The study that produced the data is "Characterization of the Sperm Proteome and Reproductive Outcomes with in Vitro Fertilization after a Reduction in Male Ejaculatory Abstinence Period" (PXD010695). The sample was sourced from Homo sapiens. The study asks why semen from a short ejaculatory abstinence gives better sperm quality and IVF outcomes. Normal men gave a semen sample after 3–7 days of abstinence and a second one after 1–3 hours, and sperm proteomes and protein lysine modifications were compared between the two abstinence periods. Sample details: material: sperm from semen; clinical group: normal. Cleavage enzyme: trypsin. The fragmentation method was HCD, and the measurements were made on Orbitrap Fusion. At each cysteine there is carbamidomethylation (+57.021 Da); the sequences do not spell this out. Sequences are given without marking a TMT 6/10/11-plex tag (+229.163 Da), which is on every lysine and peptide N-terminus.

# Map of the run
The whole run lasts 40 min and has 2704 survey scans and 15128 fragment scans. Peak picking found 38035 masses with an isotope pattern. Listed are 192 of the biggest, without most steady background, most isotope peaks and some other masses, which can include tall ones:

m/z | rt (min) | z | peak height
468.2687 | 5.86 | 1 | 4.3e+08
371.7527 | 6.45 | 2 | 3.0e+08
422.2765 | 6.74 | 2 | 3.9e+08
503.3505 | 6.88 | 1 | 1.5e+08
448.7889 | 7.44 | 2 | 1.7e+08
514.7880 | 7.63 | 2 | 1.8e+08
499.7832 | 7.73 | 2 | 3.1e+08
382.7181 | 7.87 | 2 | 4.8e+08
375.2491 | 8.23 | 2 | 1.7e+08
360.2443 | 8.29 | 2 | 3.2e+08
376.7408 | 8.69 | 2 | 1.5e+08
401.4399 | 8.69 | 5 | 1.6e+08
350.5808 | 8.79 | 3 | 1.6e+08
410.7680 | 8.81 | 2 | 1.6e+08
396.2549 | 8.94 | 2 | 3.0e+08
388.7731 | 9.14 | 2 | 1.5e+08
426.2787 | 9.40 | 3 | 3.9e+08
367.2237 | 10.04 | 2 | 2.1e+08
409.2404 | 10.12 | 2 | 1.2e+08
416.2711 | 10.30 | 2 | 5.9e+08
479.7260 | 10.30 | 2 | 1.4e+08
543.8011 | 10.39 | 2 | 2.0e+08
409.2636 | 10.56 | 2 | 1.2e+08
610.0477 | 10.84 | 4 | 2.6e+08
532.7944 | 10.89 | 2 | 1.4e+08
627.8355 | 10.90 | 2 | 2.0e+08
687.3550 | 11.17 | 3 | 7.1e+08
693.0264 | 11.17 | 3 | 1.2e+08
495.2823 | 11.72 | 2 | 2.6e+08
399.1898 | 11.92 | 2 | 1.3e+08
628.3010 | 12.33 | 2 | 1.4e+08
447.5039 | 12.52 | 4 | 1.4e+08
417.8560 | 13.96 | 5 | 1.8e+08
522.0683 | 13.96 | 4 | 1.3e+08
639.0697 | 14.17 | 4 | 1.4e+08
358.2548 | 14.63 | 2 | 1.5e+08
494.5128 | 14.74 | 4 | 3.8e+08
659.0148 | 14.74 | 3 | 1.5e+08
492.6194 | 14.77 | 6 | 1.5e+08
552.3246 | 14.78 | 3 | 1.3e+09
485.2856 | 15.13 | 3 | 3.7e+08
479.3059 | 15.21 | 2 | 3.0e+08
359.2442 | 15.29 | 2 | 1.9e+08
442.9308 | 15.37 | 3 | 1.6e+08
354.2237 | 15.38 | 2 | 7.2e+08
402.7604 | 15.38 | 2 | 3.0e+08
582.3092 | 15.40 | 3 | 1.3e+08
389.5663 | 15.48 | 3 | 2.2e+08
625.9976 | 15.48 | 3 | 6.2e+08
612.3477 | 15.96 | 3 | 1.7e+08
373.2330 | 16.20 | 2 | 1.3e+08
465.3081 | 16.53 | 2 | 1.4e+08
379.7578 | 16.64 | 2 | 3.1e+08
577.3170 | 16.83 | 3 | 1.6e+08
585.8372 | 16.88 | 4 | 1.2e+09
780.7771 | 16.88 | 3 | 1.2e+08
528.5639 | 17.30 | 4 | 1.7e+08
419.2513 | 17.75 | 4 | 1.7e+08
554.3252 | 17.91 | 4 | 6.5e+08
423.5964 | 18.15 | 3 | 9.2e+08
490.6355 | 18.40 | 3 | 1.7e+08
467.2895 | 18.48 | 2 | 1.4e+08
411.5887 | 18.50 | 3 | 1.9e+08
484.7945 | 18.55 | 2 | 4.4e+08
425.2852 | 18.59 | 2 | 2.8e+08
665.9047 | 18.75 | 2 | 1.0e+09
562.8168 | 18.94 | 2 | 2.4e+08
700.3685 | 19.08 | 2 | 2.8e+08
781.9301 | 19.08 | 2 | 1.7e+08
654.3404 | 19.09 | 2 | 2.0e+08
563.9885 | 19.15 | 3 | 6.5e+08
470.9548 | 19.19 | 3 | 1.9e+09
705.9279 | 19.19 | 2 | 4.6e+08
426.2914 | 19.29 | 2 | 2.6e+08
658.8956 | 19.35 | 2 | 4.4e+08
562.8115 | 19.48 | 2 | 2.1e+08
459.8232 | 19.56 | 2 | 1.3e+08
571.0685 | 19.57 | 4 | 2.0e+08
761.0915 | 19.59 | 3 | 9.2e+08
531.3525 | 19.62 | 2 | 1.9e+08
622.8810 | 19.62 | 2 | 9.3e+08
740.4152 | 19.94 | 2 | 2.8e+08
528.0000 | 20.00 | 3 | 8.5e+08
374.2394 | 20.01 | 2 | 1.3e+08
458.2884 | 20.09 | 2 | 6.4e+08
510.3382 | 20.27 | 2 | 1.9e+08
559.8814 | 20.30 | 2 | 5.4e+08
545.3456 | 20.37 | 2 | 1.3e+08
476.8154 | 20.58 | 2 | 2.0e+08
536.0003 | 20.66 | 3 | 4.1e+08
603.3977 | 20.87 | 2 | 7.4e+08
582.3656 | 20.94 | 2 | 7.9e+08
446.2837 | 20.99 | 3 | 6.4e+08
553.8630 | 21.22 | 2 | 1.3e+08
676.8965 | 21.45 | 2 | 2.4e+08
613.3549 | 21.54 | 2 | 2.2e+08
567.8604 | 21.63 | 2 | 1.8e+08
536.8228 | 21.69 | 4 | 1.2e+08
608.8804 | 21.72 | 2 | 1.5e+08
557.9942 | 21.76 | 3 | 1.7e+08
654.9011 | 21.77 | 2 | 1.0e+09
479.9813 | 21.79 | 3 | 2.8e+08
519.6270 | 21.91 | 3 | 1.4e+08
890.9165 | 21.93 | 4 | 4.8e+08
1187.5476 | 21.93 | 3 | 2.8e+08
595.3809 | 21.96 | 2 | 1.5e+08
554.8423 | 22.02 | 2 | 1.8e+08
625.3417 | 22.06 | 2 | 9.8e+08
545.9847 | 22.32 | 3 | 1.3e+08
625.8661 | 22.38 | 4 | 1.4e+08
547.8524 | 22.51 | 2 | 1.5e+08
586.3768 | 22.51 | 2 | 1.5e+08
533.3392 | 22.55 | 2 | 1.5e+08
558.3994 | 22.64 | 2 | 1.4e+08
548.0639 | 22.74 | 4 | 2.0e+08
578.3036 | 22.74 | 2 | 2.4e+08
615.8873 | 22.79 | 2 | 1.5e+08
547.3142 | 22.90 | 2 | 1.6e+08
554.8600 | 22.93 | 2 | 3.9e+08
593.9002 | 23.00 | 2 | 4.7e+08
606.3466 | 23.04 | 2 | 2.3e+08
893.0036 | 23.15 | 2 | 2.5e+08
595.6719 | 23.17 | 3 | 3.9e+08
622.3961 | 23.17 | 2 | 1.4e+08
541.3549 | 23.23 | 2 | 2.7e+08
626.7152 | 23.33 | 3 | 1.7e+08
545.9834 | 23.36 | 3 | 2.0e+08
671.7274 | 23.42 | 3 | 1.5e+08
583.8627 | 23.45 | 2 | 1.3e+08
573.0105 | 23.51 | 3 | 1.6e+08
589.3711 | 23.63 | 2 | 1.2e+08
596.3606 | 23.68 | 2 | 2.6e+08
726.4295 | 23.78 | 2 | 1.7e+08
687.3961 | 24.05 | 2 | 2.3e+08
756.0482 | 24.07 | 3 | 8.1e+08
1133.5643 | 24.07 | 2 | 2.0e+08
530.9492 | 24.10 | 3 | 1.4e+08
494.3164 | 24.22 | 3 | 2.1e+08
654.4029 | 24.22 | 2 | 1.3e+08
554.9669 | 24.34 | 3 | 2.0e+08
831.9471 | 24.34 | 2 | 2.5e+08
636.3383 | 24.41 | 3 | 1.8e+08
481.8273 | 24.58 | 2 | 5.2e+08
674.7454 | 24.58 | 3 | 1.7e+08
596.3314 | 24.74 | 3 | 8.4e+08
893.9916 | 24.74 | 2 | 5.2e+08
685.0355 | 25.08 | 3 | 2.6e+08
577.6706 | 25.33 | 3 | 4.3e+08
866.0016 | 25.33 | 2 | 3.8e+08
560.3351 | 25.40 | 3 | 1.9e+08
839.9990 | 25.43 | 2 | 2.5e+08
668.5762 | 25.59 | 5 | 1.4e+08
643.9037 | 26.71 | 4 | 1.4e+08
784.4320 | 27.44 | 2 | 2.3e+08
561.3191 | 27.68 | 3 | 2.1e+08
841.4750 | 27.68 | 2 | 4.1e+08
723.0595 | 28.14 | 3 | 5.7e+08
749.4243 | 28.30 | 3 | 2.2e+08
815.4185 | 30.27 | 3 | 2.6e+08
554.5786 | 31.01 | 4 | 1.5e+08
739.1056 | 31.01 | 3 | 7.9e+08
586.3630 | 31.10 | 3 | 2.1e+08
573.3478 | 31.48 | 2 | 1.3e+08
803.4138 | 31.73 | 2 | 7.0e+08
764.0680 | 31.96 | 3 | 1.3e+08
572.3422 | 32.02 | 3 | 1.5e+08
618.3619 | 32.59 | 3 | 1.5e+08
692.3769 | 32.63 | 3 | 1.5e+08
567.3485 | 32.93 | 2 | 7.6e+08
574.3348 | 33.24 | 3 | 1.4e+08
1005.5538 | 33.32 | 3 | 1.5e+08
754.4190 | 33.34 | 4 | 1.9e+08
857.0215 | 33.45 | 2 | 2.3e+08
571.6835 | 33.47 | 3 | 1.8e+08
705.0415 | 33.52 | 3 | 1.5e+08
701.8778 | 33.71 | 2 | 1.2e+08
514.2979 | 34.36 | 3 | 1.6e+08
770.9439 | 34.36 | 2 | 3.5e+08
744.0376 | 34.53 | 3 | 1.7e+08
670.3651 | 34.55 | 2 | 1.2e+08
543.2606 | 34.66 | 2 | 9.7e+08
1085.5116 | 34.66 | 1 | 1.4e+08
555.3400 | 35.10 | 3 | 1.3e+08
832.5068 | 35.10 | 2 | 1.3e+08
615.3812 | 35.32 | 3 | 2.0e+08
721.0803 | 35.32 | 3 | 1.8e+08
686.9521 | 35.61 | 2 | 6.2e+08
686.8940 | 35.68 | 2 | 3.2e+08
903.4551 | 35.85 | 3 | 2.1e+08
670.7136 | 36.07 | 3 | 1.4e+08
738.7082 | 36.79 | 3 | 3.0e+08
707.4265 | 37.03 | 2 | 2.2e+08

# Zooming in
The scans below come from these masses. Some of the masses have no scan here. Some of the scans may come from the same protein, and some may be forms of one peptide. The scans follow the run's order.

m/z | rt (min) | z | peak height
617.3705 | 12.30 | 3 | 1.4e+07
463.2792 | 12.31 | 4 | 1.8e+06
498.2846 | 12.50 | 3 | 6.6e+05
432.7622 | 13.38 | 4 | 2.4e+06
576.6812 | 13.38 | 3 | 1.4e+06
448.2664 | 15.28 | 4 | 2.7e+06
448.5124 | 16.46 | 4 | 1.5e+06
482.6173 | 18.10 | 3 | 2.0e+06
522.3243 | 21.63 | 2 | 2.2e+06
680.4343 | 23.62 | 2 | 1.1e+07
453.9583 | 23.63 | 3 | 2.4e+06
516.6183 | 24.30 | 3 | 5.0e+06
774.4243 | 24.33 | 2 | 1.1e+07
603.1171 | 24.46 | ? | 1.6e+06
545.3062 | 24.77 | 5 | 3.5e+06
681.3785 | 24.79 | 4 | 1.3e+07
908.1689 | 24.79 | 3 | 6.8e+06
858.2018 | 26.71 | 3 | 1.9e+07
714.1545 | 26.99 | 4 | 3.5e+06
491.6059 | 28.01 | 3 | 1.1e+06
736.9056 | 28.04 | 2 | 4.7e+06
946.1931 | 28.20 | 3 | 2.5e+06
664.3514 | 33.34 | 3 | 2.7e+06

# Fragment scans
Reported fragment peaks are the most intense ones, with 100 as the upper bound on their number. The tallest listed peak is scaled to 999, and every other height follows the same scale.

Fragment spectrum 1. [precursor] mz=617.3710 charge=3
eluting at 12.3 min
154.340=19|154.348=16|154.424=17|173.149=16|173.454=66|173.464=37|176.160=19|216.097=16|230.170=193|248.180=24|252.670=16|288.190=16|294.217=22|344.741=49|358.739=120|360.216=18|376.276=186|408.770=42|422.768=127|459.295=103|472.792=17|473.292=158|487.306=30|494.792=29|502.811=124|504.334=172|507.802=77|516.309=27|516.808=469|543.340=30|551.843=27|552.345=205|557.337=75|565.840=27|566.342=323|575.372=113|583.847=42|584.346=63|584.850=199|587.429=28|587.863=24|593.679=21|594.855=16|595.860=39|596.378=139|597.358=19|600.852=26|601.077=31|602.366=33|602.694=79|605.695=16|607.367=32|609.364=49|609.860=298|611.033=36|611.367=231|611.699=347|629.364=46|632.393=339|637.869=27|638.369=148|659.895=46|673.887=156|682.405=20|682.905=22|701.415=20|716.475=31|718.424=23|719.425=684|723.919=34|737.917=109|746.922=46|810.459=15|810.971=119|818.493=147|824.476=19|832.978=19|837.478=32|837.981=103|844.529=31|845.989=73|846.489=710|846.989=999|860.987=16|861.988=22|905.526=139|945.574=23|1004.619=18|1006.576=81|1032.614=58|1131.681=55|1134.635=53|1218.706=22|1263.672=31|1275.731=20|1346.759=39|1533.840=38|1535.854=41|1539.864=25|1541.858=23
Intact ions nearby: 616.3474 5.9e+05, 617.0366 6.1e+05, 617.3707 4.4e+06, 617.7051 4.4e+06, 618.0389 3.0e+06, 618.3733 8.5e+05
Peptide call: KEQTSVSGAQK
Probability correct: 0.99
Other contenders: none
Protein: Semenogelin-1 (SEMG1, P04279)
Annotated peaks:
m/z 216.097: SGA internal
m/z 230.170: intact tag
m/z 252.670: y2++
m/z 288.190: y3++
m/z 294.217: b1++
m/z 358.739: b2++
m/z 360.216: y5++
m/z 376.276: y1
m/z 422.768: b3++
m/z 473.292: b4++
m/z 487.306: y2-NH3
m/z 504.334: y2
m/z 507.802: b5-H2O++
m/z 516.808: b5++
m/z 557.337: b6-H2O++
m/z 566.342: b6++
m/z 575.372: y3
m/z 587.429: b1
m/z 600.852: b7-H2O++
m/z 609.860: b7++
m/z 611.367: parent-H2O+++
m/z 611.699: parent-NH3+++
m/z 629.364: b8-H2O++
m/z 632.393: y4
m/z 638.369: b8++
m/z 673.887: b9++
m/z 701.415: y5-H2O
m/z 716.475: b2
m/z 719.425: y5
m/z 737.917: b10++
m/z 818.493: y6
m/z 844.529: b3
m/z 905.526: y7
m/z 945.574: b4
m/z 1004.619: a5
m/z 1006.576: y8
m/z 1032.614: b5
m/z 1131.681: b6
m/z 1134.635: y9
m/z 1218.706: b7
m/z 1263.672: y10
m/z 1275.731: b8
m/z 1346.759: b9

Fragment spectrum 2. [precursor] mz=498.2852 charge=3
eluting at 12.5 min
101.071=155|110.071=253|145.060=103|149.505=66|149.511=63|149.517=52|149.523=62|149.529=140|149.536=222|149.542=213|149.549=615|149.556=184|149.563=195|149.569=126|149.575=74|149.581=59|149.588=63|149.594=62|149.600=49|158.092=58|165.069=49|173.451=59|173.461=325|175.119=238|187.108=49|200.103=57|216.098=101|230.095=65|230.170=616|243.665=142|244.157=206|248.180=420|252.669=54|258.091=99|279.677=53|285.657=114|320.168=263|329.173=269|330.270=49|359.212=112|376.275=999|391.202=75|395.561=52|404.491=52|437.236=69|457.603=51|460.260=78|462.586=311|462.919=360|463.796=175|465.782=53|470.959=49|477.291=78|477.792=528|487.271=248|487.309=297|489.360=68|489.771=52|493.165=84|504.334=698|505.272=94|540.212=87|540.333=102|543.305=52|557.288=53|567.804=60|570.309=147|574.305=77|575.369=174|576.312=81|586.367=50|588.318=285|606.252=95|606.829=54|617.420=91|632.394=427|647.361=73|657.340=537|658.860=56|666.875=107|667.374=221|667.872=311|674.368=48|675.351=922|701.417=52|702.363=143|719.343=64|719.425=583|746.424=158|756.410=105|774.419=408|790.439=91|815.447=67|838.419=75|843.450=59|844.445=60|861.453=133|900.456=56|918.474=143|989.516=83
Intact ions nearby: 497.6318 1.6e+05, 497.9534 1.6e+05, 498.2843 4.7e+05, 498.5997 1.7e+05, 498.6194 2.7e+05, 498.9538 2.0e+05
Compared with scan 1, this peptide measures about 357.26 Da lighter. Shared peaks include that scan's y1, y2, y2++, y3, y4 and y5. Moved by the same mass: scan 1's b2 to 359.212 (b1 here), b3 to 487.271 (b2 here), b4 to 588.318 (b3 here), b5 to 675.351 (b4 here), b6 to 774.419 (b5 here).
Peptide call: EQTSVSGAQK
Probability correct: 0.99
Other contenders: none
Protein: Semenogelin-1 (SEMG1, P04279)
Annotated peaks:
m/z 101.071: imm(Q)
m/z 216.098: SGA internal
m/z 230.170: intact tag
m/z 244.157: y2-NH3++
m/z 252.669: y2++
m/z 279.677: y3-NH3++
m/z 359.212: b1
m/z 376.275: y1
m/z 487.271: b2
m/z 487.309: y2-NH3
m/z 504.334: y2
m/z 570.309: b3-H2O
m/z 575.369: y3
m/z 588.318: b3
m/z 632.394: y4
m/z 647.361: a4
m/z 657.340: b4-H2O
m/z 675.351: b4
m/z 701.417: y5-H2O
m/z 719.425: y5
m/z 746.424: a5
m/z 756.410: b5-H2O
m/z 774.419: b5
m/z 861.453: b6
m/z 900.456: b7-H2O
m/z 918.474: b7
m/z 989.516: b8

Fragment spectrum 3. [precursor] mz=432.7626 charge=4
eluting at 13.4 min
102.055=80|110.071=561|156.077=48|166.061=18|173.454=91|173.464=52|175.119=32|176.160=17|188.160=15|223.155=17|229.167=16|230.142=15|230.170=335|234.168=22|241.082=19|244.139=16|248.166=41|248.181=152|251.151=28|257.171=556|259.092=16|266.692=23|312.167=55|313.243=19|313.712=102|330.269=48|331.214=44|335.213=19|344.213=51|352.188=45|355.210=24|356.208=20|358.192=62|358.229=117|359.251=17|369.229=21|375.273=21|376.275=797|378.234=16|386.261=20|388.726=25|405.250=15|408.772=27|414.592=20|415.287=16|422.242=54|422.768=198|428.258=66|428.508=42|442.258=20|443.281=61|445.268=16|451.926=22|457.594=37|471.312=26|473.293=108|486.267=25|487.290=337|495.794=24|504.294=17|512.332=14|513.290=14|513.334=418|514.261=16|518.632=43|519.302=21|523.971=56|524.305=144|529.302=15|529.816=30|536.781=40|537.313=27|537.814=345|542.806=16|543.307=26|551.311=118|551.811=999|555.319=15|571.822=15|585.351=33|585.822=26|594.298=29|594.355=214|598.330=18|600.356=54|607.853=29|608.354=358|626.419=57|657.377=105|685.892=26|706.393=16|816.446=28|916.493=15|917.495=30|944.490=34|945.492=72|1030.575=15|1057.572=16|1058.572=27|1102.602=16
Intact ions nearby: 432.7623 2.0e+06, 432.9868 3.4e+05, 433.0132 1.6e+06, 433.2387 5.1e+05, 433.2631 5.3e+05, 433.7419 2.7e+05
Peptide call: QEKEELHK
Probability correct: 0.99
Other contenders: none
Protein: Serine/threonine-protein kinase MRCK beta (CDC42BPB, Q9Y5S2)
Annotated peaks:
m/z 102.055: imm(E)
m/z 110.071: imm(H)
m/z 223.155: LH-CO internal
m/z 230.170: intact tag
m/z 241.082: EE-H2O internal
m/z 251.151: LH internal
m/z 257.171: y2++
m/z 259.092: EE internal
m/z 313.712: y3++
m/z 358.229: b1
m/z 359.251: y1-NH3
m/z 369.229: y4-H2O++
m/z 376.275: y1
m/z 378.234: y4++
m/z 414.592: y6+++
m/z 422.768: b3++
m/z 428.258: parent-H2O++++
m/z 428.508: parent-NH3++++
m/z 487.290: b4++
m/z 513.334: y2
m/z 542.806: b5-H2O++
m/z 551.811: b5++
m/z 608.354: b6++
m/z 626.419: y3

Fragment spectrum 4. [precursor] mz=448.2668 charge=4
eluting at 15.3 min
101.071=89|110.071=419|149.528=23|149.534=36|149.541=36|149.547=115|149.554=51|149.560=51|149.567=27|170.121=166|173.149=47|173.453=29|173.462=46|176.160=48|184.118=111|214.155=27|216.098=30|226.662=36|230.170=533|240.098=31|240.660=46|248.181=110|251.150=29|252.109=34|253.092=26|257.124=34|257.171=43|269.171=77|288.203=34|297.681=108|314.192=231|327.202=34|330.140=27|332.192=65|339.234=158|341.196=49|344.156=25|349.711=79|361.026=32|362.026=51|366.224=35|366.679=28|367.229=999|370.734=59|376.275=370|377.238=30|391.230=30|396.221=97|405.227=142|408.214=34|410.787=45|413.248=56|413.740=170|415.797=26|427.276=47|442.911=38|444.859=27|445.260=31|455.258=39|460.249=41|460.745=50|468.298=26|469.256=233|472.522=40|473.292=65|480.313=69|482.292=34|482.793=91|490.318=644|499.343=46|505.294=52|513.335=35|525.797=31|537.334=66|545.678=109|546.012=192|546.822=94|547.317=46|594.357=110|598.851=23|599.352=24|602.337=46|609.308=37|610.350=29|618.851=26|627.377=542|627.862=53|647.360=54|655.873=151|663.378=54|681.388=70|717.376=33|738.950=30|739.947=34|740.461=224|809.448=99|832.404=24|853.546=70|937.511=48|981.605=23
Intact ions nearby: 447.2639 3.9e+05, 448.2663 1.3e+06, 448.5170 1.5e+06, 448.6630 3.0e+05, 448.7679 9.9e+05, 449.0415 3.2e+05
Peptide call: HLGGSQQLLHNK
Probability correct: 0.99
Other contenders: none
Protein: Semenogelin-1 (SEMG1, P04279)
Annotated peaks:
m/z 101.071: imm(Q)
m/z 110.071: imm(H)
m/z 184.118: b1++
m/z 216.098: SQ internal
m/z 230.170: intact tag
m/z 240.660: b2++
m/z 251.150: LH internal
m/z 252.109: HN internal
m/z 257.124: QQ internal
m/z 269.171: b3++
m/z 297.681: b4++
m/z 314.192: y3++
m/z 330.140: GGSQ internal
m/z 332.192: b5-H2O++
m/z 339.234: a1
m/z 341.196: b5++
m/z 344.156: SQQ internal
m/z 367.229: b1
m/z 370.734: y4++
m/z 376.275: y1
m/z 396.221: b6-H2O++
m/z 405.227: b6++
m/z 427.276: y5++
m/z 460.249: b7-H2O++
m/z 460.745: b7-NH3++
m/z 469.256: b7++
m/z 473.292: y2-NH3
m/z 480.313: b2
m/z 482.793: y6-NH3++
m/z 490.318: y2
m/z 525.797: b8++
m/z 537.334: b3
m/z 546.822: y7-NH3++
m/z 594.357: b4
m/z 598.851: y8++
m/z 599.352: y8++ iso1
m/z 610.350: y3-NH3
m/z 618.851: y9-NH3++
m/z 627.377: y3
m/z 647.360: y10-NH3++
m/z 655.873: y10++
m/z 663.378: b5-H2O
m/z 681.388: b5
m/z 740.461: y4
m/z 809.448: b6
m/z 853.546: y5
m/z 937.511: b7
m/z 981.605: y6

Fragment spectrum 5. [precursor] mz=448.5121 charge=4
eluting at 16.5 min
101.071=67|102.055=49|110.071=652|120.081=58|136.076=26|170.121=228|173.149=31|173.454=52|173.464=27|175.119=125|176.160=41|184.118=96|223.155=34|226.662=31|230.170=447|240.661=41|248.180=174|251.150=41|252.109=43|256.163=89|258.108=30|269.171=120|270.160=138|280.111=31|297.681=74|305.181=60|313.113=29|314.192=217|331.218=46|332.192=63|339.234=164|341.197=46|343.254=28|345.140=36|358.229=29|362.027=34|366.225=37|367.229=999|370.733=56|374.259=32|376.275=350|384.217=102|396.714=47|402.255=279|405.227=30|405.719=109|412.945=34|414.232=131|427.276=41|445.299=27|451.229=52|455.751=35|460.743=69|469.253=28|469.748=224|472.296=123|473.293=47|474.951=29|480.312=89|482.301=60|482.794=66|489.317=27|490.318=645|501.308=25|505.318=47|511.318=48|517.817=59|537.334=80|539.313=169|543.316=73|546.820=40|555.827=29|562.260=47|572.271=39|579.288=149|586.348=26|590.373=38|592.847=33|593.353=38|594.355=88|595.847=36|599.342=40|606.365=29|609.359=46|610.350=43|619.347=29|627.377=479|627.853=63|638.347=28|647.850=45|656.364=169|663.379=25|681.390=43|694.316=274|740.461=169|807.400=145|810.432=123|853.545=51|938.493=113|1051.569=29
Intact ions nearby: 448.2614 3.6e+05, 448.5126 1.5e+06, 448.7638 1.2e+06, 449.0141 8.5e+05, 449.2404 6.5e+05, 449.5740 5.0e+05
Compared with scan 4, the neutral mass is about 0.98 Da heavier. Shared peaks include scan 4's y1, y2, y3, y3++, y4, y4++, y5 and y5++. Moved by the same mass, divided by the ion's charge: scan 4's b6 to 810.432, b6++ to 405.719, b7 to 938.493, b7++ to 469.748, y8++ to 599.342.
Peptide call: HLGGSQ[Deamidated]QLLHNK
Probability correct: 0.95
Other contenders: none
Protein: Semenogelin-1 (SEMG1, P04279)
Annotated peaks:
m/z 101.071: imm(Q)
m/z 110.071: imm(H)
m/z 184.118: b1++
m/z 223.155: LH-CO internal
m/z 230.170: intact tag
m/z 240.661: b2++
m/z 251.150: LH internal
m/z 252.109: HN internal
m/z 258.108: Q[Deamidated]Q internal
m/z 269.171: b3++
m/z 297.681: b4++
m/z 314.192: y3++
m/z 332.192: b5-H2O++
m/z 339.234: a1
m/z 341.197: b5++
m/z 345.140: SQ[Deamidated]Q internal
m/z 367.229: b1
m/z 370.733: y4++
m/z 376.275: y1
m/z 396.714: b6-H2O++
m/z 405.719: b6++
m/z 427.276: y5++
m/z 460.743: b7-H2O++
m/z 469.748: b7++
m/z 473.293: y2-NH3
m/z 480.312: b2
m/z 482.794: y6-NH3++
m/z 490.318: y2
m/z 537.334: b3
m/z 555.827: y7++
m/z 594.355: b4
m/z 599.342: y8++
m/z 610.350: y3-NH3
m/z 627.377: y3
m/z 627.853: y9++
m/z 647.850: y10-NH3++
m/z 656.364: y10++
m/z 663.379: b5-H2O
m/z 681.390: b5
m/z 740.461: y4
m/z 810.432: b6
m/z 853.545: y5
m/z 938.493: b7
m/z 1051.569: b8

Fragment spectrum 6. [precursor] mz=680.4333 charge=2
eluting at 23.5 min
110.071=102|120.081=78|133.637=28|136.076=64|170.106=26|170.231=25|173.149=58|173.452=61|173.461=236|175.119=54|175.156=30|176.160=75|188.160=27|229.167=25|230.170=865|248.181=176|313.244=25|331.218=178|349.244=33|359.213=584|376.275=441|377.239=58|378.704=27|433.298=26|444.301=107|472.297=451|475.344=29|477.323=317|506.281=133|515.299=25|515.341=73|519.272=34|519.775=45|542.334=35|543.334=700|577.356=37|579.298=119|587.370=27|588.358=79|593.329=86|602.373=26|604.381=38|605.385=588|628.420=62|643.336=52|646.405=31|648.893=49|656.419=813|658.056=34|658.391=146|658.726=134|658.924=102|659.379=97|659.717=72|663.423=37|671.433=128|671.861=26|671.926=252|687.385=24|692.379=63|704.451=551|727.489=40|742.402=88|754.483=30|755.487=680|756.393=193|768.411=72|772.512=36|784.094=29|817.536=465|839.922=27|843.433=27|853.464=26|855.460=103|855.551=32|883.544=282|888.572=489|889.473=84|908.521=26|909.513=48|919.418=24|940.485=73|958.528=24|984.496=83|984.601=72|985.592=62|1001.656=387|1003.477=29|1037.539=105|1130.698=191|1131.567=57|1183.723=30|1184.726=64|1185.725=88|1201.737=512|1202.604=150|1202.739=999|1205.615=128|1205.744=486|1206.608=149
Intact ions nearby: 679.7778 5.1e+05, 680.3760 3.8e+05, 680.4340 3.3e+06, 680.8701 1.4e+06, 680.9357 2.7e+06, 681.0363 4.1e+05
Peptide call: ELALVQTK
Probability correct: 0.99
Other contenders: none
Protein: E3 ubiquitin-protein ligase NEDD4-like (NEDD4L, Q96PU5)
Annotated peaks:
m/z 230.170: intact tag
m/z 331.218: a1
m/z 359.213: b1
m/z 376.275: y1
m/z 444.301: a2
m/z 472.297: b2
m/z 477.323: y2
m/z 515.341: a3
m/z 543.334: b3
m/z 587.370: y3-H2O
m/z 588.358: y3-NH3
m/z 605.385: y3
m/z 628.420: a4
m/z 656.419: b4
m/z 671.433: parent-H2O++
m/z 671.926: parent-NH3++
m/z 704.451: y4
m/z 727.489: a5
m/z 755.487: b5
m/z 817.536: y5
m/z 855.551: a6
m/z 883.544: b6
m/z 888.572: y6
m/z 984.601: b7
m/z 1001.656: y7

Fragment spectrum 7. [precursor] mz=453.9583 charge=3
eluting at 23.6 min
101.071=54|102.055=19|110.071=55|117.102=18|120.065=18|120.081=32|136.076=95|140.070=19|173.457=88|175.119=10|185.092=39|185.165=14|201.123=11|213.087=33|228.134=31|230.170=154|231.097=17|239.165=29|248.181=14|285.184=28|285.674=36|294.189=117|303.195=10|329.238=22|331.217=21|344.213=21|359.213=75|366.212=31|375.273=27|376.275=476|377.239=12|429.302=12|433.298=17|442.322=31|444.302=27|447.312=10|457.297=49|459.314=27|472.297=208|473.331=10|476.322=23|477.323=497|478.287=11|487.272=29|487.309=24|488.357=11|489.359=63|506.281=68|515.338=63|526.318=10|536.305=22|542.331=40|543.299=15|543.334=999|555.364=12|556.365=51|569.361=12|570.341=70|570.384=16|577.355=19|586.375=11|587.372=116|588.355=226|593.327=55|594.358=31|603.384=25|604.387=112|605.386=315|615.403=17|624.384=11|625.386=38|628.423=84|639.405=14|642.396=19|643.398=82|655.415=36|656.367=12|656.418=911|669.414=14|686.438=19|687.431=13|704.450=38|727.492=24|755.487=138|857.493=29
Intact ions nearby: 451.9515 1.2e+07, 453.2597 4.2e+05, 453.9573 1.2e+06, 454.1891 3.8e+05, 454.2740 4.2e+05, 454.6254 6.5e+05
Same neutral mass as scan 6, in a different charge state and at about the same time. The peaks in common include scan 6's b2, b3, b4, b5, y1, y2, y3 and y4.
Peptide call: ELALVQTK
Probability correct: 0.99
Other contenders: none
Protein: E3 ubiquitin-protein ligase NEDD4-like (NEDD4L, Q96PU5)
Annotated peaks:
m/z 101.071: imm(Q)
m/z 102.055: imm(E)
m/z 228.134: VQ internal
m/z 230.170: intact tag
m/z 239.165: y2++
m/z 294.189: y3-H2O++
m/z 303.195: y3++
m/z 331.217: a1
m/z 344.213: y4-NH3++
m/z 359.213: b1
m/z 376.275: y1
m/z 444.302: a2
m/z 459.314: y2-H2O
m/z 472.297: b2
m/z 477.323: y2
m/z 515.338: a3
m/z 543.334: b3
m/z 587.372: y3-H2O
m/z 588.355: y3-NH3
m/z 605.386: y3
m/z 628.423: a4
m/z 656.418: b4
m/z 686.438: y4-H2O
m/z 704.450: y4
m/z 727.492: a5
m/z 755.487: b5

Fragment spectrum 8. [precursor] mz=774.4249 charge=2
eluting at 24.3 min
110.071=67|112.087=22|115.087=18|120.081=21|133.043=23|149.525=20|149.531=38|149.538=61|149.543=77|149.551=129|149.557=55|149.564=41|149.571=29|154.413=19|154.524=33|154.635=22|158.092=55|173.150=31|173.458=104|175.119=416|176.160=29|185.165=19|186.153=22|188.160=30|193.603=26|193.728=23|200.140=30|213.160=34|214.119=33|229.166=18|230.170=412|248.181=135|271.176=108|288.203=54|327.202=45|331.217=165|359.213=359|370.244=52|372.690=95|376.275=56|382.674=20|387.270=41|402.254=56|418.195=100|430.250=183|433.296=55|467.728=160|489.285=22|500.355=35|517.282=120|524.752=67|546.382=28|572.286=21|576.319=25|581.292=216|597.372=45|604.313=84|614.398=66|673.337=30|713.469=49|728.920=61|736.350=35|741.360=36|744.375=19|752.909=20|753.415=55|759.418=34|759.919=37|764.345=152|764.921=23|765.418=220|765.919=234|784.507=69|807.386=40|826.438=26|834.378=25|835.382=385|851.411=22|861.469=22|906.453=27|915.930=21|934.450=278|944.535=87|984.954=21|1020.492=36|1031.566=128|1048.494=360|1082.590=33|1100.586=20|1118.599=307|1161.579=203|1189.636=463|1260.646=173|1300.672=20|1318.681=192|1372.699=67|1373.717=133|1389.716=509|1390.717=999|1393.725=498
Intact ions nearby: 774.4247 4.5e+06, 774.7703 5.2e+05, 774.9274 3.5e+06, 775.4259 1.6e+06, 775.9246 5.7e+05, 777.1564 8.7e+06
Peptide call: EASSCAVNLVLR
Probability correct: 0.99
Other contenders: none
Protein: STE20/SPS1-related proline-alanine-rich protein kinase (STK39, Q9UEW8)
Annotated peaks:
m/z 112.087: imm(R-NH3)
m/z 133.043: imm(C(cam))
m/z 158.092: y1-NH3
m/z 175.119: y1
m/z 185.165: LV-CO internal
m/z 213.160: LV internal
m/z 214.119: VN internal
m/z 230.170: intact tag
m/z 271.176: y2-NH3
m/z 288.203: y2
m/z 327.202: VNL internal
m/z 331.217: a1
m/z 359.213: b1
m/z 370.244: y3-NH3
m/z 387.270: y3
m/z 402.254: a2
m/z 430.250: b2
m/z 489.285: a3
m/z 500.355: y4
m/z 517.282: b3
m/z 576.319: a4
m/z 597.372: y5-NH3
m/z 604.313: b4
m/z 614.398: y5
m/z 713.469: y6
m/z 736.350: a5
m/z 764.345: b5
m/z 765.418: parent-H2O++
m/z 765.919: parent-H2O++ iso1
m/z 784.507: y7
m/z 807.386: a6
m/z 835.382: b6
m/z 906.453: a7
m/z 934.450: b7
m/z 944.535: y8
m/z 1020.492: a8
m/z 1031.566: y9
m/z 1048.494: b8
m/z 1100.586: y10-H2O
m/z 1118.599: y10
m/z 1161.579: b9
m/z 1189.636: y11
m/z 1260.646: b10
m/z 1373.717: b11

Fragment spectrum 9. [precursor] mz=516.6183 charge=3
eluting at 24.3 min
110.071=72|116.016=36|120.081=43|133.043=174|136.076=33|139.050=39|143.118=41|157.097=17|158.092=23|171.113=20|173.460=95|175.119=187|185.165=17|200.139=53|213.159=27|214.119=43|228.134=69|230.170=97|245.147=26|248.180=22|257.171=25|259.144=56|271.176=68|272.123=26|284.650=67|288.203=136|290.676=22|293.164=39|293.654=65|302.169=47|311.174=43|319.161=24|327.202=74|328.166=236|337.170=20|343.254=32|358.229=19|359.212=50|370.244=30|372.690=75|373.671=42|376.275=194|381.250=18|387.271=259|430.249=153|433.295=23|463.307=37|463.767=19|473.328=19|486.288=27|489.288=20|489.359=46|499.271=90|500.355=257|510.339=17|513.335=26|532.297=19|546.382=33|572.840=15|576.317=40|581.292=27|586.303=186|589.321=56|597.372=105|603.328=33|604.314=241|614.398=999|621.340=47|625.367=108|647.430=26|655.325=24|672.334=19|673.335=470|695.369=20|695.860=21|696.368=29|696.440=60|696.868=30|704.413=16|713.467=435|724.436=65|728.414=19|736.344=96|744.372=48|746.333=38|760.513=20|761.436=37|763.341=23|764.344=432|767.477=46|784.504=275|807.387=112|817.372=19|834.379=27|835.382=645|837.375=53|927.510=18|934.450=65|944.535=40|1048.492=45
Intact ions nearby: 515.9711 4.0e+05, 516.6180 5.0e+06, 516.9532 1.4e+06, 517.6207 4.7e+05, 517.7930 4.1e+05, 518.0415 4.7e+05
The same neutral mass as scan 8, in a different charge state and at about the same time. Shared peaks include that scan's y1, y2, y3, y4, y5, y6, y7 and y8.
Peptide call: EASSCAVNLVLR
Probability correct: 0.99
Other contenders: none
Protein: STE20/SPS1-related proline-alanine-rich protein kinase (STK39, Q9UEW8)
Annotated peaks:
m/z 133.043: imm(C(cam))
m/z 143.118: AV-CO internal
m/z 158.092: y1-NH3
m/z 171.113: AV internal
m/z 175.119: y1
m/z 185.165: LV-CO internal
m/z 200.139: NL-CO internal
m/z 213.159: LV internal
m/z 214.119: VN internal
m/z 228.134: NL internal
m/z 230.170: intact tag
m/z 271.176: y2-NH3
m/z 288.203: y2
m/z 327.202: VNL internal
m/z 359.212: b1
m/z 370.244: y3-NH3
m/z 387.271: y3
m/z 430.249: b2
m/z 489.288: a3
m/z 499.271: b3-H2O
m/z 500.355: y4
m/z 576.317: a4
m/z 586.303: b4-H2O
m/z 597.372: y5-NH3
m/z 604.314: b4
m/z 614.398: y5
m/z 696.440: y6-NH3
m/z 713.467: y6
m/z 736.344: a5
m/z 746.333: b5-H2O
m/z 764.344: b5
m/z 767.477: y7-NH3
m/z 784.504: y7
m/z 807.387: a6
m/z 817.372: b6-H2O
m/z 835.382: b6
m/z 927.510: y8-NH3
m/z 934.450: b7
m/z 944.535: y8
m/z 1048.492: b8

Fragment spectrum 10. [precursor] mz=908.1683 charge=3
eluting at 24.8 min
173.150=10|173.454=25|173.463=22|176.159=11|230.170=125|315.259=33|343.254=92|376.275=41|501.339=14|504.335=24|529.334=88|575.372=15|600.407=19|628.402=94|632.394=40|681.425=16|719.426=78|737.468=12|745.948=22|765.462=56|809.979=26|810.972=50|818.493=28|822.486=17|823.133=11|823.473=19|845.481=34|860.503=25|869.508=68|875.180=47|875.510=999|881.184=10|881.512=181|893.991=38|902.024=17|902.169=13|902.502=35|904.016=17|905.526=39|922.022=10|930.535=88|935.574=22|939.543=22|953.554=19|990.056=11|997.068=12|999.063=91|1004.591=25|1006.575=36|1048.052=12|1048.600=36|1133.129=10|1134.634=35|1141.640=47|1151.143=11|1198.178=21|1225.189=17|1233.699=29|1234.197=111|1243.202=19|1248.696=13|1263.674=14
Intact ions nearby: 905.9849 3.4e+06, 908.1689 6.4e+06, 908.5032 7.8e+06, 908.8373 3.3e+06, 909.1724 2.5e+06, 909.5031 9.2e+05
Against scan 1, the neutral mass is about 872.39 Da heavier. Recurring here: scan 1's y3, y4, y5, y6, y7, y8, y9 and y10.
Peptide call: LWVHGLS[Phospho]KEQTSVSGAQK
Probability correct: 0.99
Other contenders: none
Protein: Semenogelin-1 (SEMG1, P04279)
Annotated peaks:
m/z 230.170: intact tag
m/z 315.259: a1
m/z 343.254: b1
m/z 376.275: y1
m/z 501.339: a2
m/z 504.335: y2
m/z 529.334: b2
m/z 575.372: y3
m/z 600.407: a3
m/z 628.402: b3
m/z 632.394: y4
m/z 681.425: b8-H3PO4++
m/z 719.426: y5
m/z 737.468: a4
m/z 745.948: b9-H3PO4++
m/z 765.462: b4
m/z 809.979: b10-H3PO4++
m/z 810.972: y11++
m/z 818.493: y6
m/z 822.486: b5
m/z 845.481: y12-H3PO4++
m/z 860.503: b11-H3PO4++
m/z 875.510: parent-H3PO4+++
m/z 902.024: y13-H3PO4++
m/z 902.169: parent-H2O+++
m/z 902.502: parent-NH3+++
m/z 904.016: b12-H3PO4++
m/z 905.526: y7
m/z 930.535: y14-H3PO4++
m/z 935.574: b6
m/z 953.554: b13-H3PO4++
m/z 997.068: b14-H3PO4++
m/z 999.063: y15-H3PO4++
m/z 1004.591: b7-H3PO4
m/z 1006.575: y8
m/z 1048.052: y15++
m/z 1048.600: y16-H3PO4++
m/z 1134.634: y9
m/z 1141.640: y17-H3PO4++
m/z 1263.674: y10

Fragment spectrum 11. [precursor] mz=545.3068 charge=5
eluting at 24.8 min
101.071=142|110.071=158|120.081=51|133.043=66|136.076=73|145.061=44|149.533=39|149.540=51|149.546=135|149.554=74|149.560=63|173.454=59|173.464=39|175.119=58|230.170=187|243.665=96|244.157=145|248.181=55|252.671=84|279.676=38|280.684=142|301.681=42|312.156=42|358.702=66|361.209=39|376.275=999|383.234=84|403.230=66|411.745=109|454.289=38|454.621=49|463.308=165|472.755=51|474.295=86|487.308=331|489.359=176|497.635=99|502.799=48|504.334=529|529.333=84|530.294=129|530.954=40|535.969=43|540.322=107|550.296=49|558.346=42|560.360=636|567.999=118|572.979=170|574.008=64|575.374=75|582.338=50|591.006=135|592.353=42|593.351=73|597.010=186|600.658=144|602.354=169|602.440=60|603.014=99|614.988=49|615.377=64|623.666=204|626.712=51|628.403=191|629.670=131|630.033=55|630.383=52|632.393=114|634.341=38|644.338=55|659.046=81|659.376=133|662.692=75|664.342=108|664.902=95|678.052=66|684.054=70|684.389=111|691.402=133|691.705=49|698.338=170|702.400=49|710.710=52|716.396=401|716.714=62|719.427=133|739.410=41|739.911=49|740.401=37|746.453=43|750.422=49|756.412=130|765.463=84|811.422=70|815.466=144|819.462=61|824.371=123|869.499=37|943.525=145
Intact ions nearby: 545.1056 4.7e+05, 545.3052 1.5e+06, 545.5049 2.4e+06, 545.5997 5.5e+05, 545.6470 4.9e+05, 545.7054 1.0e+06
Same neutral mass as scan 10, at another charge and at about the same time. Recurring here: that scan's b2, b3, b4, y1, y2, y3, y4 and y5.
Peptide call: LWVHGLS[Phospho]KEQTSVSGAQK
Probability correct: 0.65
Other contenders: LWVHGLSKEQTS[Phospho]VSGAQK, probability 0.25
The doubt is over which residue is modified.
Protein: Semenogelin-1 (SEMG1, P04279)
Annotated peaks (first sequence):
m/z 101.071: imm(Q)
m/z 110.071: imm(H)
m/z 230.170: intact tag
m/z 244.157: y2-NH3++
m/z 252.671: y2++
m/z 279.676: y3-NH3++
m/z 376.275: y1
m/z 383.234: b4++
m/z 411.745: b5++
m/z 487.308: y2-NH3
m/z 502.799: b7-H3PO4++
m/z 504.334: y2
m/z 529.333: b2
m/z 530.294: b9+++
m/z 558.346: y3-NH3
m/z 572.979: b10+++
m/z 575.374: y3
m/z 628.403: b3
m/z 632.393: y4
m/z 634.341: y13+++
m/z 702.400: y5-NH3
m/z 716.714: b15+++
m/z 719.427: y5
m/z 765.463: b4

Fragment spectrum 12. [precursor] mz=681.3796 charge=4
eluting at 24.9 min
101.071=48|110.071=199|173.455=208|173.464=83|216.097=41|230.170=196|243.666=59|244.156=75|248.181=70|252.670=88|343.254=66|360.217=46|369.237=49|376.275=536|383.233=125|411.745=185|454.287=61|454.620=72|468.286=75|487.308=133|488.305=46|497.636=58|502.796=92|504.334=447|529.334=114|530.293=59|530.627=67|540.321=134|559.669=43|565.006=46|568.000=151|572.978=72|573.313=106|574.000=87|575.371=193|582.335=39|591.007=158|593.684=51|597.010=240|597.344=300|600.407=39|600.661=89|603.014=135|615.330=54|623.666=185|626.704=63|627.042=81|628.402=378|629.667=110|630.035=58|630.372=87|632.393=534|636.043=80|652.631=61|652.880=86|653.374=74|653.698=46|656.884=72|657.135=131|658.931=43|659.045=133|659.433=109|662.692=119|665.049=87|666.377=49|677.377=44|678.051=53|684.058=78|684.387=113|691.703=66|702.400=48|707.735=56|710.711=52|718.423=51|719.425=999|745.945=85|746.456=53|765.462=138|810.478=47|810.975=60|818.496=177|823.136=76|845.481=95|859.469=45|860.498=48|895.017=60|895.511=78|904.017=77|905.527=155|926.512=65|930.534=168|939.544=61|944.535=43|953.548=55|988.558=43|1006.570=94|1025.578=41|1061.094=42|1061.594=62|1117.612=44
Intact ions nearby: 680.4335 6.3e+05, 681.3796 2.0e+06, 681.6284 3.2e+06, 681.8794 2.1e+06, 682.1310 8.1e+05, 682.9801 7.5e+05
Same neutral mass as scan 10, in a different charge state and at about the same time. Recurring here: that scan's y2, y3, y4, y5, y6, y7, y8 and y11++.
Peptide call: LWVHGLS[Phospho]KEQTSVSGAQK
Probability correct: 0.99
Other contenders: none
Protein: Semenogelin-1 (SEMG1, P04279)
Annotated peaks:
m/z 101.071: imm(Q)
m/z 110.071: imm(H)
m/z 216.097: SGA internal
m/z 230.170: intact tag
m/z 244.156: y2-NH3++
m/z 252.670: y2++
m/z 343.254: b1
m/z 360.217: y5++
m/z 376.275: y1
m/z 383.233: b4++
m/z 411.745: b5++
m/z 468.286: b6++
m/z 487.308: y2-NH3
m/z 502.796: b7-H3PO4++
m/z 504.334: y2
m/z 529.334: b2
m/z 530.293: b9+++
m/z 530.627: b9+++ iso1
m/z 572.978: b10+++
m/z 573.313: b10+++ iso1
m/z 575.371: y3
m/z 600.407: a3
m/z 628.402: b3
m/z 632.393: y4
m/z 656.884: parent-H3PO4++++
m/z 657.135: parent-H3PO4++++ iso1
m/z 702.400: y5-NH3
m/z 719.425: y5
m/z 745.945: b9-H3PO4++
m/z 765.462: b4
m/z 810.975: y11++
m/z 818.496: y6
m/z 845.481: y12-H3PO4++
m/z 860.498: b11-H3PO4++
m/z 904.017: b12-H3PO4++
m/z 905.527: y7
m/z 930.534: y14-H3PO4++
m/z 953.548: b13-H3PO4++
m/z 988.558: y8-H2O
m/z 1006.570: y8
m/z 1025.578: b15-H3PO4++
m/z 1061.094: b16-H3PO4++
m/z 1061.594: b16-H3PO4++ iso1
m/z 1117.612: y9-NH3

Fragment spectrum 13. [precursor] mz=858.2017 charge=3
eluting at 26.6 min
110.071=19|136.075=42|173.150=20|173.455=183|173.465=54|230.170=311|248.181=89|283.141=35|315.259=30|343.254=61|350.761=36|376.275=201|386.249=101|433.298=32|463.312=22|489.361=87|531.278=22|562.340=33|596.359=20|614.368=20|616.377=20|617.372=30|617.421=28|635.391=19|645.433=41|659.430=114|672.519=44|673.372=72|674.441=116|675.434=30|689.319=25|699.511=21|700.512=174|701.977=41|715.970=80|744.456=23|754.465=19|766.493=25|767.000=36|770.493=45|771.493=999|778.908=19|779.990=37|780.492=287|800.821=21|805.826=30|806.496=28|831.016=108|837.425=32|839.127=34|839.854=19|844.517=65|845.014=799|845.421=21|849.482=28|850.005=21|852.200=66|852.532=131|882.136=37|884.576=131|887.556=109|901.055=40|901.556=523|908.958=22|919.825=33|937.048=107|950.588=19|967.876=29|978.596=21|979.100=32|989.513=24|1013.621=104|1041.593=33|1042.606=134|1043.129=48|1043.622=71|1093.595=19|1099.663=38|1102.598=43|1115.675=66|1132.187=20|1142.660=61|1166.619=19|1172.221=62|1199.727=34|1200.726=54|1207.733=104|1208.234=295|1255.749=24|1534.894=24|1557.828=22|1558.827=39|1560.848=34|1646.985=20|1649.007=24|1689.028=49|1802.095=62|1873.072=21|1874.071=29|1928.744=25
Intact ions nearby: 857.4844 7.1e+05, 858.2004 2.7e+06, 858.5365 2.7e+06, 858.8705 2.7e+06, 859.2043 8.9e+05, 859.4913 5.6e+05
Peptide call: no confident match

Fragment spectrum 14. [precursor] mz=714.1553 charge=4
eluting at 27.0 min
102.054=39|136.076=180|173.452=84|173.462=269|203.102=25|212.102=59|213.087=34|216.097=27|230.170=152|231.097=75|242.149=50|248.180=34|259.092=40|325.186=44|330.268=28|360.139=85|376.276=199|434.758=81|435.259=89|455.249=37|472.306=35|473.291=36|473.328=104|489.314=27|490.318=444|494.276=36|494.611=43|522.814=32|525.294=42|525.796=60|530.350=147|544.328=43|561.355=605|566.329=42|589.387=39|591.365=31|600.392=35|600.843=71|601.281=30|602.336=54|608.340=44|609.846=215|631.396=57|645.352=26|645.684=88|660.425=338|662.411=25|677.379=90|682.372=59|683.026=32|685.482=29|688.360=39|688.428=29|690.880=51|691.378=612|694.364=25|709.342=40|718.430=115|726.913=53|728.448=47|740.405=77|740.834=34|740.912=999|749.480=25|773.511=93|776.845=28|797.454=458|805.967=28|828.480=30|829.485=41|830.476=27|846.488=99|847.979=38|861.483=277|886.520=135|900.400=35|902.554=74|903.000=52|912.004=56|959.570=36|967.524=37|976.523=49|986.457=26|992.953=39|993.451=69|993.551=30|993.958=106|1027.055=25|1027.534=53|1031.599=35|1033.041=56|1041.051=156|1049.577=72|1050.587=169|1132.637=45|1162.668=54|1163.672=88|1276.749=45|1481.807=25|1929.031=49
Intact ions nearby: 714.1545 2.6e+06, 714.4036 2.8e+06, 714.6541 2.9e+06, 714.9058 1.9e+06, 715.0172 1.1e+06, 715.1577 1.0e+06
Peptide call: KQGGSQSSYVLQTEELVANK
Probability correct: 0.99
Other contenders: none
Protein: Semenogelin-1 (SEMG1, P04279)
Annotated peaks:
m/z 102.054: imm(E)
m/z 136.076: imm(Y)
m/z 203.102: TE-CO internal
m/z 213.087: TE-H2O internal
m/z 216.097: SQ internal
m/z 230.170: intact tag
m/z 231.097: TE internal
m/z 242.149: LQ internal
m/z 259.092: EE internal
m/z 360.139: TEE internal
m/z 376.276: y1
m/z 472.306: y2-H2O
m/z 473.291: y2-NH3
m/z 490.318: y2
m/z 522.814: b6++
m/z 544.328: y3-NH3
m/z 561.355: y3
m/z 566.329: b7++
m/z 600.843: b8-H2O++
m/z 609.846: b8++
m/z 660.425: y4
m/z 682.372: b9-H2O++
m/z 691.378: b9++
m/z 740.912: b10++
m/z 773.511: y5
m/z 797.454: b11++
m/z 861.483: b12++
m/z 902.554: y6
m/z 903.000: b13-H2O++
m/z 912.004: b13++
m/z 967.524: b14-H2O++
m/z 976.523: b14++
m/z 1031.599: y7
m/z 1033.041: y17-NH3++
m/z 1041.051: b15++
m/z 1132.637: y8

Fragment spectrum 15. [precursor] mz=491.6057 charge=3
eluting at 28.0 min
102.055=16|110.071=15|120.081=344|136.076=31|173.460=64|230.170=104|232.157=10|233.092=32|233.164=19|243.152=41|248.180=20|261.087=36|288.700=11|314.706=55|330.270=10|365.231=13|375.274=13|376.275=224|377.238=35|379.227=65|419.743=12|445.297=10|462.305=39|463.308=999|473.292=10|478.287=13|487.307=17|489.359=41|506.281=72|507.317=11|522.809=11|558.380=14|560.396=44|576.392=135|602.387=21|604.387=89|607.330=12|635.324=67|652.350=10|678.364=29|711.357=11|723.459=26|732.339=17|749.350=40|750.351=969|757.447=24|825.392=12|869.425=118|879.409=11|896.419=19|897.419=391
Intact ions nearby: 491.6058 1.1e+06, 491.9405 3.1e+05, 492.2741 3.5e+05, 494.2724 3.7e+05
Peptide call: FEEDFISK
Probability correct: 0.99
Other contenders: none
Protein: Sorting nexin-18 (SNX18, Q96RF0)
Annotated peaks:
m/z 102.055: imm(E)
m/z 120.081: imm(F)
m/z 230.170: intact tag
m/z 232.157: y2++
m/z 288.700: y3++
m/z 376.275: y1
m/z 377.238: b1
m/z 419.743: y5++
m/z 445.297: y2-H2O
m/z 463.308: y2
m/z 478.287: a2
m/z 506.281: b2
m/z 558.380: y3-H2O
m/z 576.392: y3
m/z 607.330: a3
m/z 635.324: b3
m/z 723.459: y4
m/z 732.339: b4-H2O
m/z 750.351: b4
m/z 869.425: a5
m/z 879.409: b5-H2O
m/z 897.419: b5

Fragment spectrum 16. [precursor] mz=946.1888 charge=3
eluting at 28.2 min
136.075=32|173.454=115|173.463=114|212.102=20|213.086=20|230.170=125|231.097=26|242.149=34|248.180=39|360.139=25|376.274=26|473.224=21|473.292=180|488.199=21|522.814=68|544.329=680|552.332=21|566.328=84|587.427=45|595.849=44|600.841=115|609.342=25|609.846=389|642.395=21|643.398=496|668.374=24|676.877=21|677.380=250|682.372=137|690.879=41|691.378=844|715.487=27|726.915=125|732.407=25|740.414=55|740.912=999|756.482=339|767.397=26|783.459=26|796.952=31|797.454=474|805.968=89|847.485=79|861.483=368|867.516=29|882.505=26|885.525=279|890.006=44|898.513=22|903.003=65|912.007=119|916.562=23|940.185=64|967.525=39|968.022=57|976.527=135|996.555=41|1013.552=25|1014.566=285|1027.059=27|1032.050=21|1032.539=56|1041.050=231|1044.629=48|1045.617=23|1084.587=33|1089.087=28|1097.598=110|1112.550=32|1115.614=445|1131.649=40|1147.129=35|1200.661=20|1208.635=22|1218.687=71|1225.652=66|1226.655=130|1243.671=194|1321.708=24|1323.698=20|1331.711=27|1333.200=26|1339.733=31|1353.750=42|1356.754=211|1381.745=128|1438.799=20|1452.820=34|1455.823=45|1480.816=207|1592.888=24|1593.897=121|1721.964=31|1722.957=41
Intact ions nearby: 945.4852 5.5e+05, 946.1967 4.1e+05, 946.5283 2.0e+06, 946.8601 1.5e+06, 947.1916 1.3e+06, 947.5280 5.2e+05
Peptide call: KQGGSQSSYVLQTEELVAN[Ammonia-loss]K
Probability correct: 0.40
Other contenders: anything else, probability 0.60
Protein: Semenogelin-1 (SEMG1, P04279), if the peptide is right
Annotated peaks:
m/z 136.075: imm(Y)
m/z 213.086: TE-H2O internal
m/z 230.170: intact tag
m/z 231.097: TE internal
m/z 242.149: LQ internal
m/z 360.139: TEE internal
m/z 376.274: y1
m/z 473.224: TEEL internal
m/z 473.292: y2
m/z 488.199: QTEE internal
m/z 522.814: b6++
m/z 544.329: y3
m/z 566.328: b7++
m/z 587.427: b1
m/z 600.841: b8-H2O++
m/z 609.846: b8++
m/z 643.398: y4
m/z 682.372: b9-H2O++
m/z 691.378: b9++
m/z 715.487: b2
m/z 740.912: b10++
m/z 756.482: y5
m/z 797.454: b11++
m/z 861.483: b12++
m/z 867.516: y6-H2O
m/z 885.525: y6
m/z 903.003: b13-H2O++
m/z 912.007: b13++
m/z 916.562: b5
m/z 940.185: parent-H2O+++
m/z 967.525: b14-H2O++
m/z 968.022: b14-NH3++
m/z 976.527: b14++
m/z 996.555: y7-H2O
m/z 1014.566: y7
m/z 1032.050: b15-H2O++
m/z 1032.539: b15-NH3++
m/z 1041.050: b15++
m/z 1044.629: b6
m/z 1089.087: b16-NH3++
m/z 1097.598: b16++
m/z 1115.614: y8
m/z 1131.649: b7
m/z 1147.129: b17++
m/z 1218.687: b8
m/z 1225.652: y9-H2O
m/z 1226.655: y9-NH3
m/z 1243.671: y9
m/z 1339.733: y10-NH3
m/z 1353.750: a9
m/z 1356.754: y10
m/z 1381.745: b9
m/z 1438.799: y11-NH3
m/z 1452.820: a10
m/z 1455.823: y11
m/z 1480.816: b10
m/z 1593.897: b11
m/z 1721.964: b12
m/z 1722.957: b12 iso1

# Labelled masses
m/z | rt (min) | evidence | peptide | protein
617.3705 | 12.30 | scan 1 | KEQTSVSGAQK | SEMG1
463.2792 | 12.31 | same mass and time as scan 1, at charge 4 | KEQTSVSGAQK | SEMG1
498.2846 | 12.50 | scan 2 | EQTSVSGAQK | SEMG1
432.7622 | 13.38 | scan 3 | QEKEELHK | CDC42BPB
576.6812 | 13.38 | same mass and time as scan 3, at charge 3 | QEKEELHK | CDC42BPB
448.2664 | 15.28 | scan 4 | HLGGSQQLLHNK | SEMG1
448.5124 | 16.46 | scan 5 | HLGGSQ[Deamidated]QLLHNK | SEMG1
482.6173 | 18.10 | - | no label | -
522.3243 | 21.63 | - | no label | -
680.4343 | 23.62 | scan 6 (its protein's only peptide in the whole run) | ELALVQTK | NEDD4L (rests on one peptide)
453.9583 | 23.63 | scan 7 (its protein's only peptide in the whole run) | ELALVQTK | NEDD4L (rests on one peptide)
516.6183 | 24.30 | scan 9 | EASSCAVNLVLR | STK39
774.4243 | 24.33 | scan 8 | EASSCAVNLVLR | STK39
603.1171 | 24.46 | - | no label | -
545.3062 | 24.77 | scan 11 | LWVHGLS[Phospho]KEQTSVSGAQK (site uncertain) | SEMG1
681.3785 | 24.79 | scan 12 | LWVHGLS[Phospho]KEQTSVSGAQK | SEMG1
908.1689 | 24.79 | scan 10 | LWVHGLS[Phospho]KEQTSVSGAQK | SEMG1
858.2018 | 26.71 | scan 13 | no label | -
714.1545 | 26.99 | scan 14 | KQGGSQSSYVLQTEELVANK | SEMG1
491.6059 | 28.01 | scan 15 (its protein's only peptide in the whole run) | FEEDFISK | SNX18 (rests on one peptide)
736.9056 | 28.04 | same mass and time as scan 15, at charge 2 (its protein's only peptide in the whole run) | FEEDFISK | SNX18 (rests on one peptide)
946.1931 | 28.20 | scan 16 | KQGGSQSSYVLQTEELVAN[Ammonia-loss]K (only a guess) | SEMG1, if the peptide is right
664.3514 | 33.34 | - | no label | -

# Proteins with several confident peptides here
- Scans 1, 2, 4, 5, 10, 11, 12 and 14: 5 peptides of Semenogelin-1 (SEMG1, P04279). These scans cover residues 99-110, 166-183 and 186-205 of its 462 residues. Scan 16 may belong here too.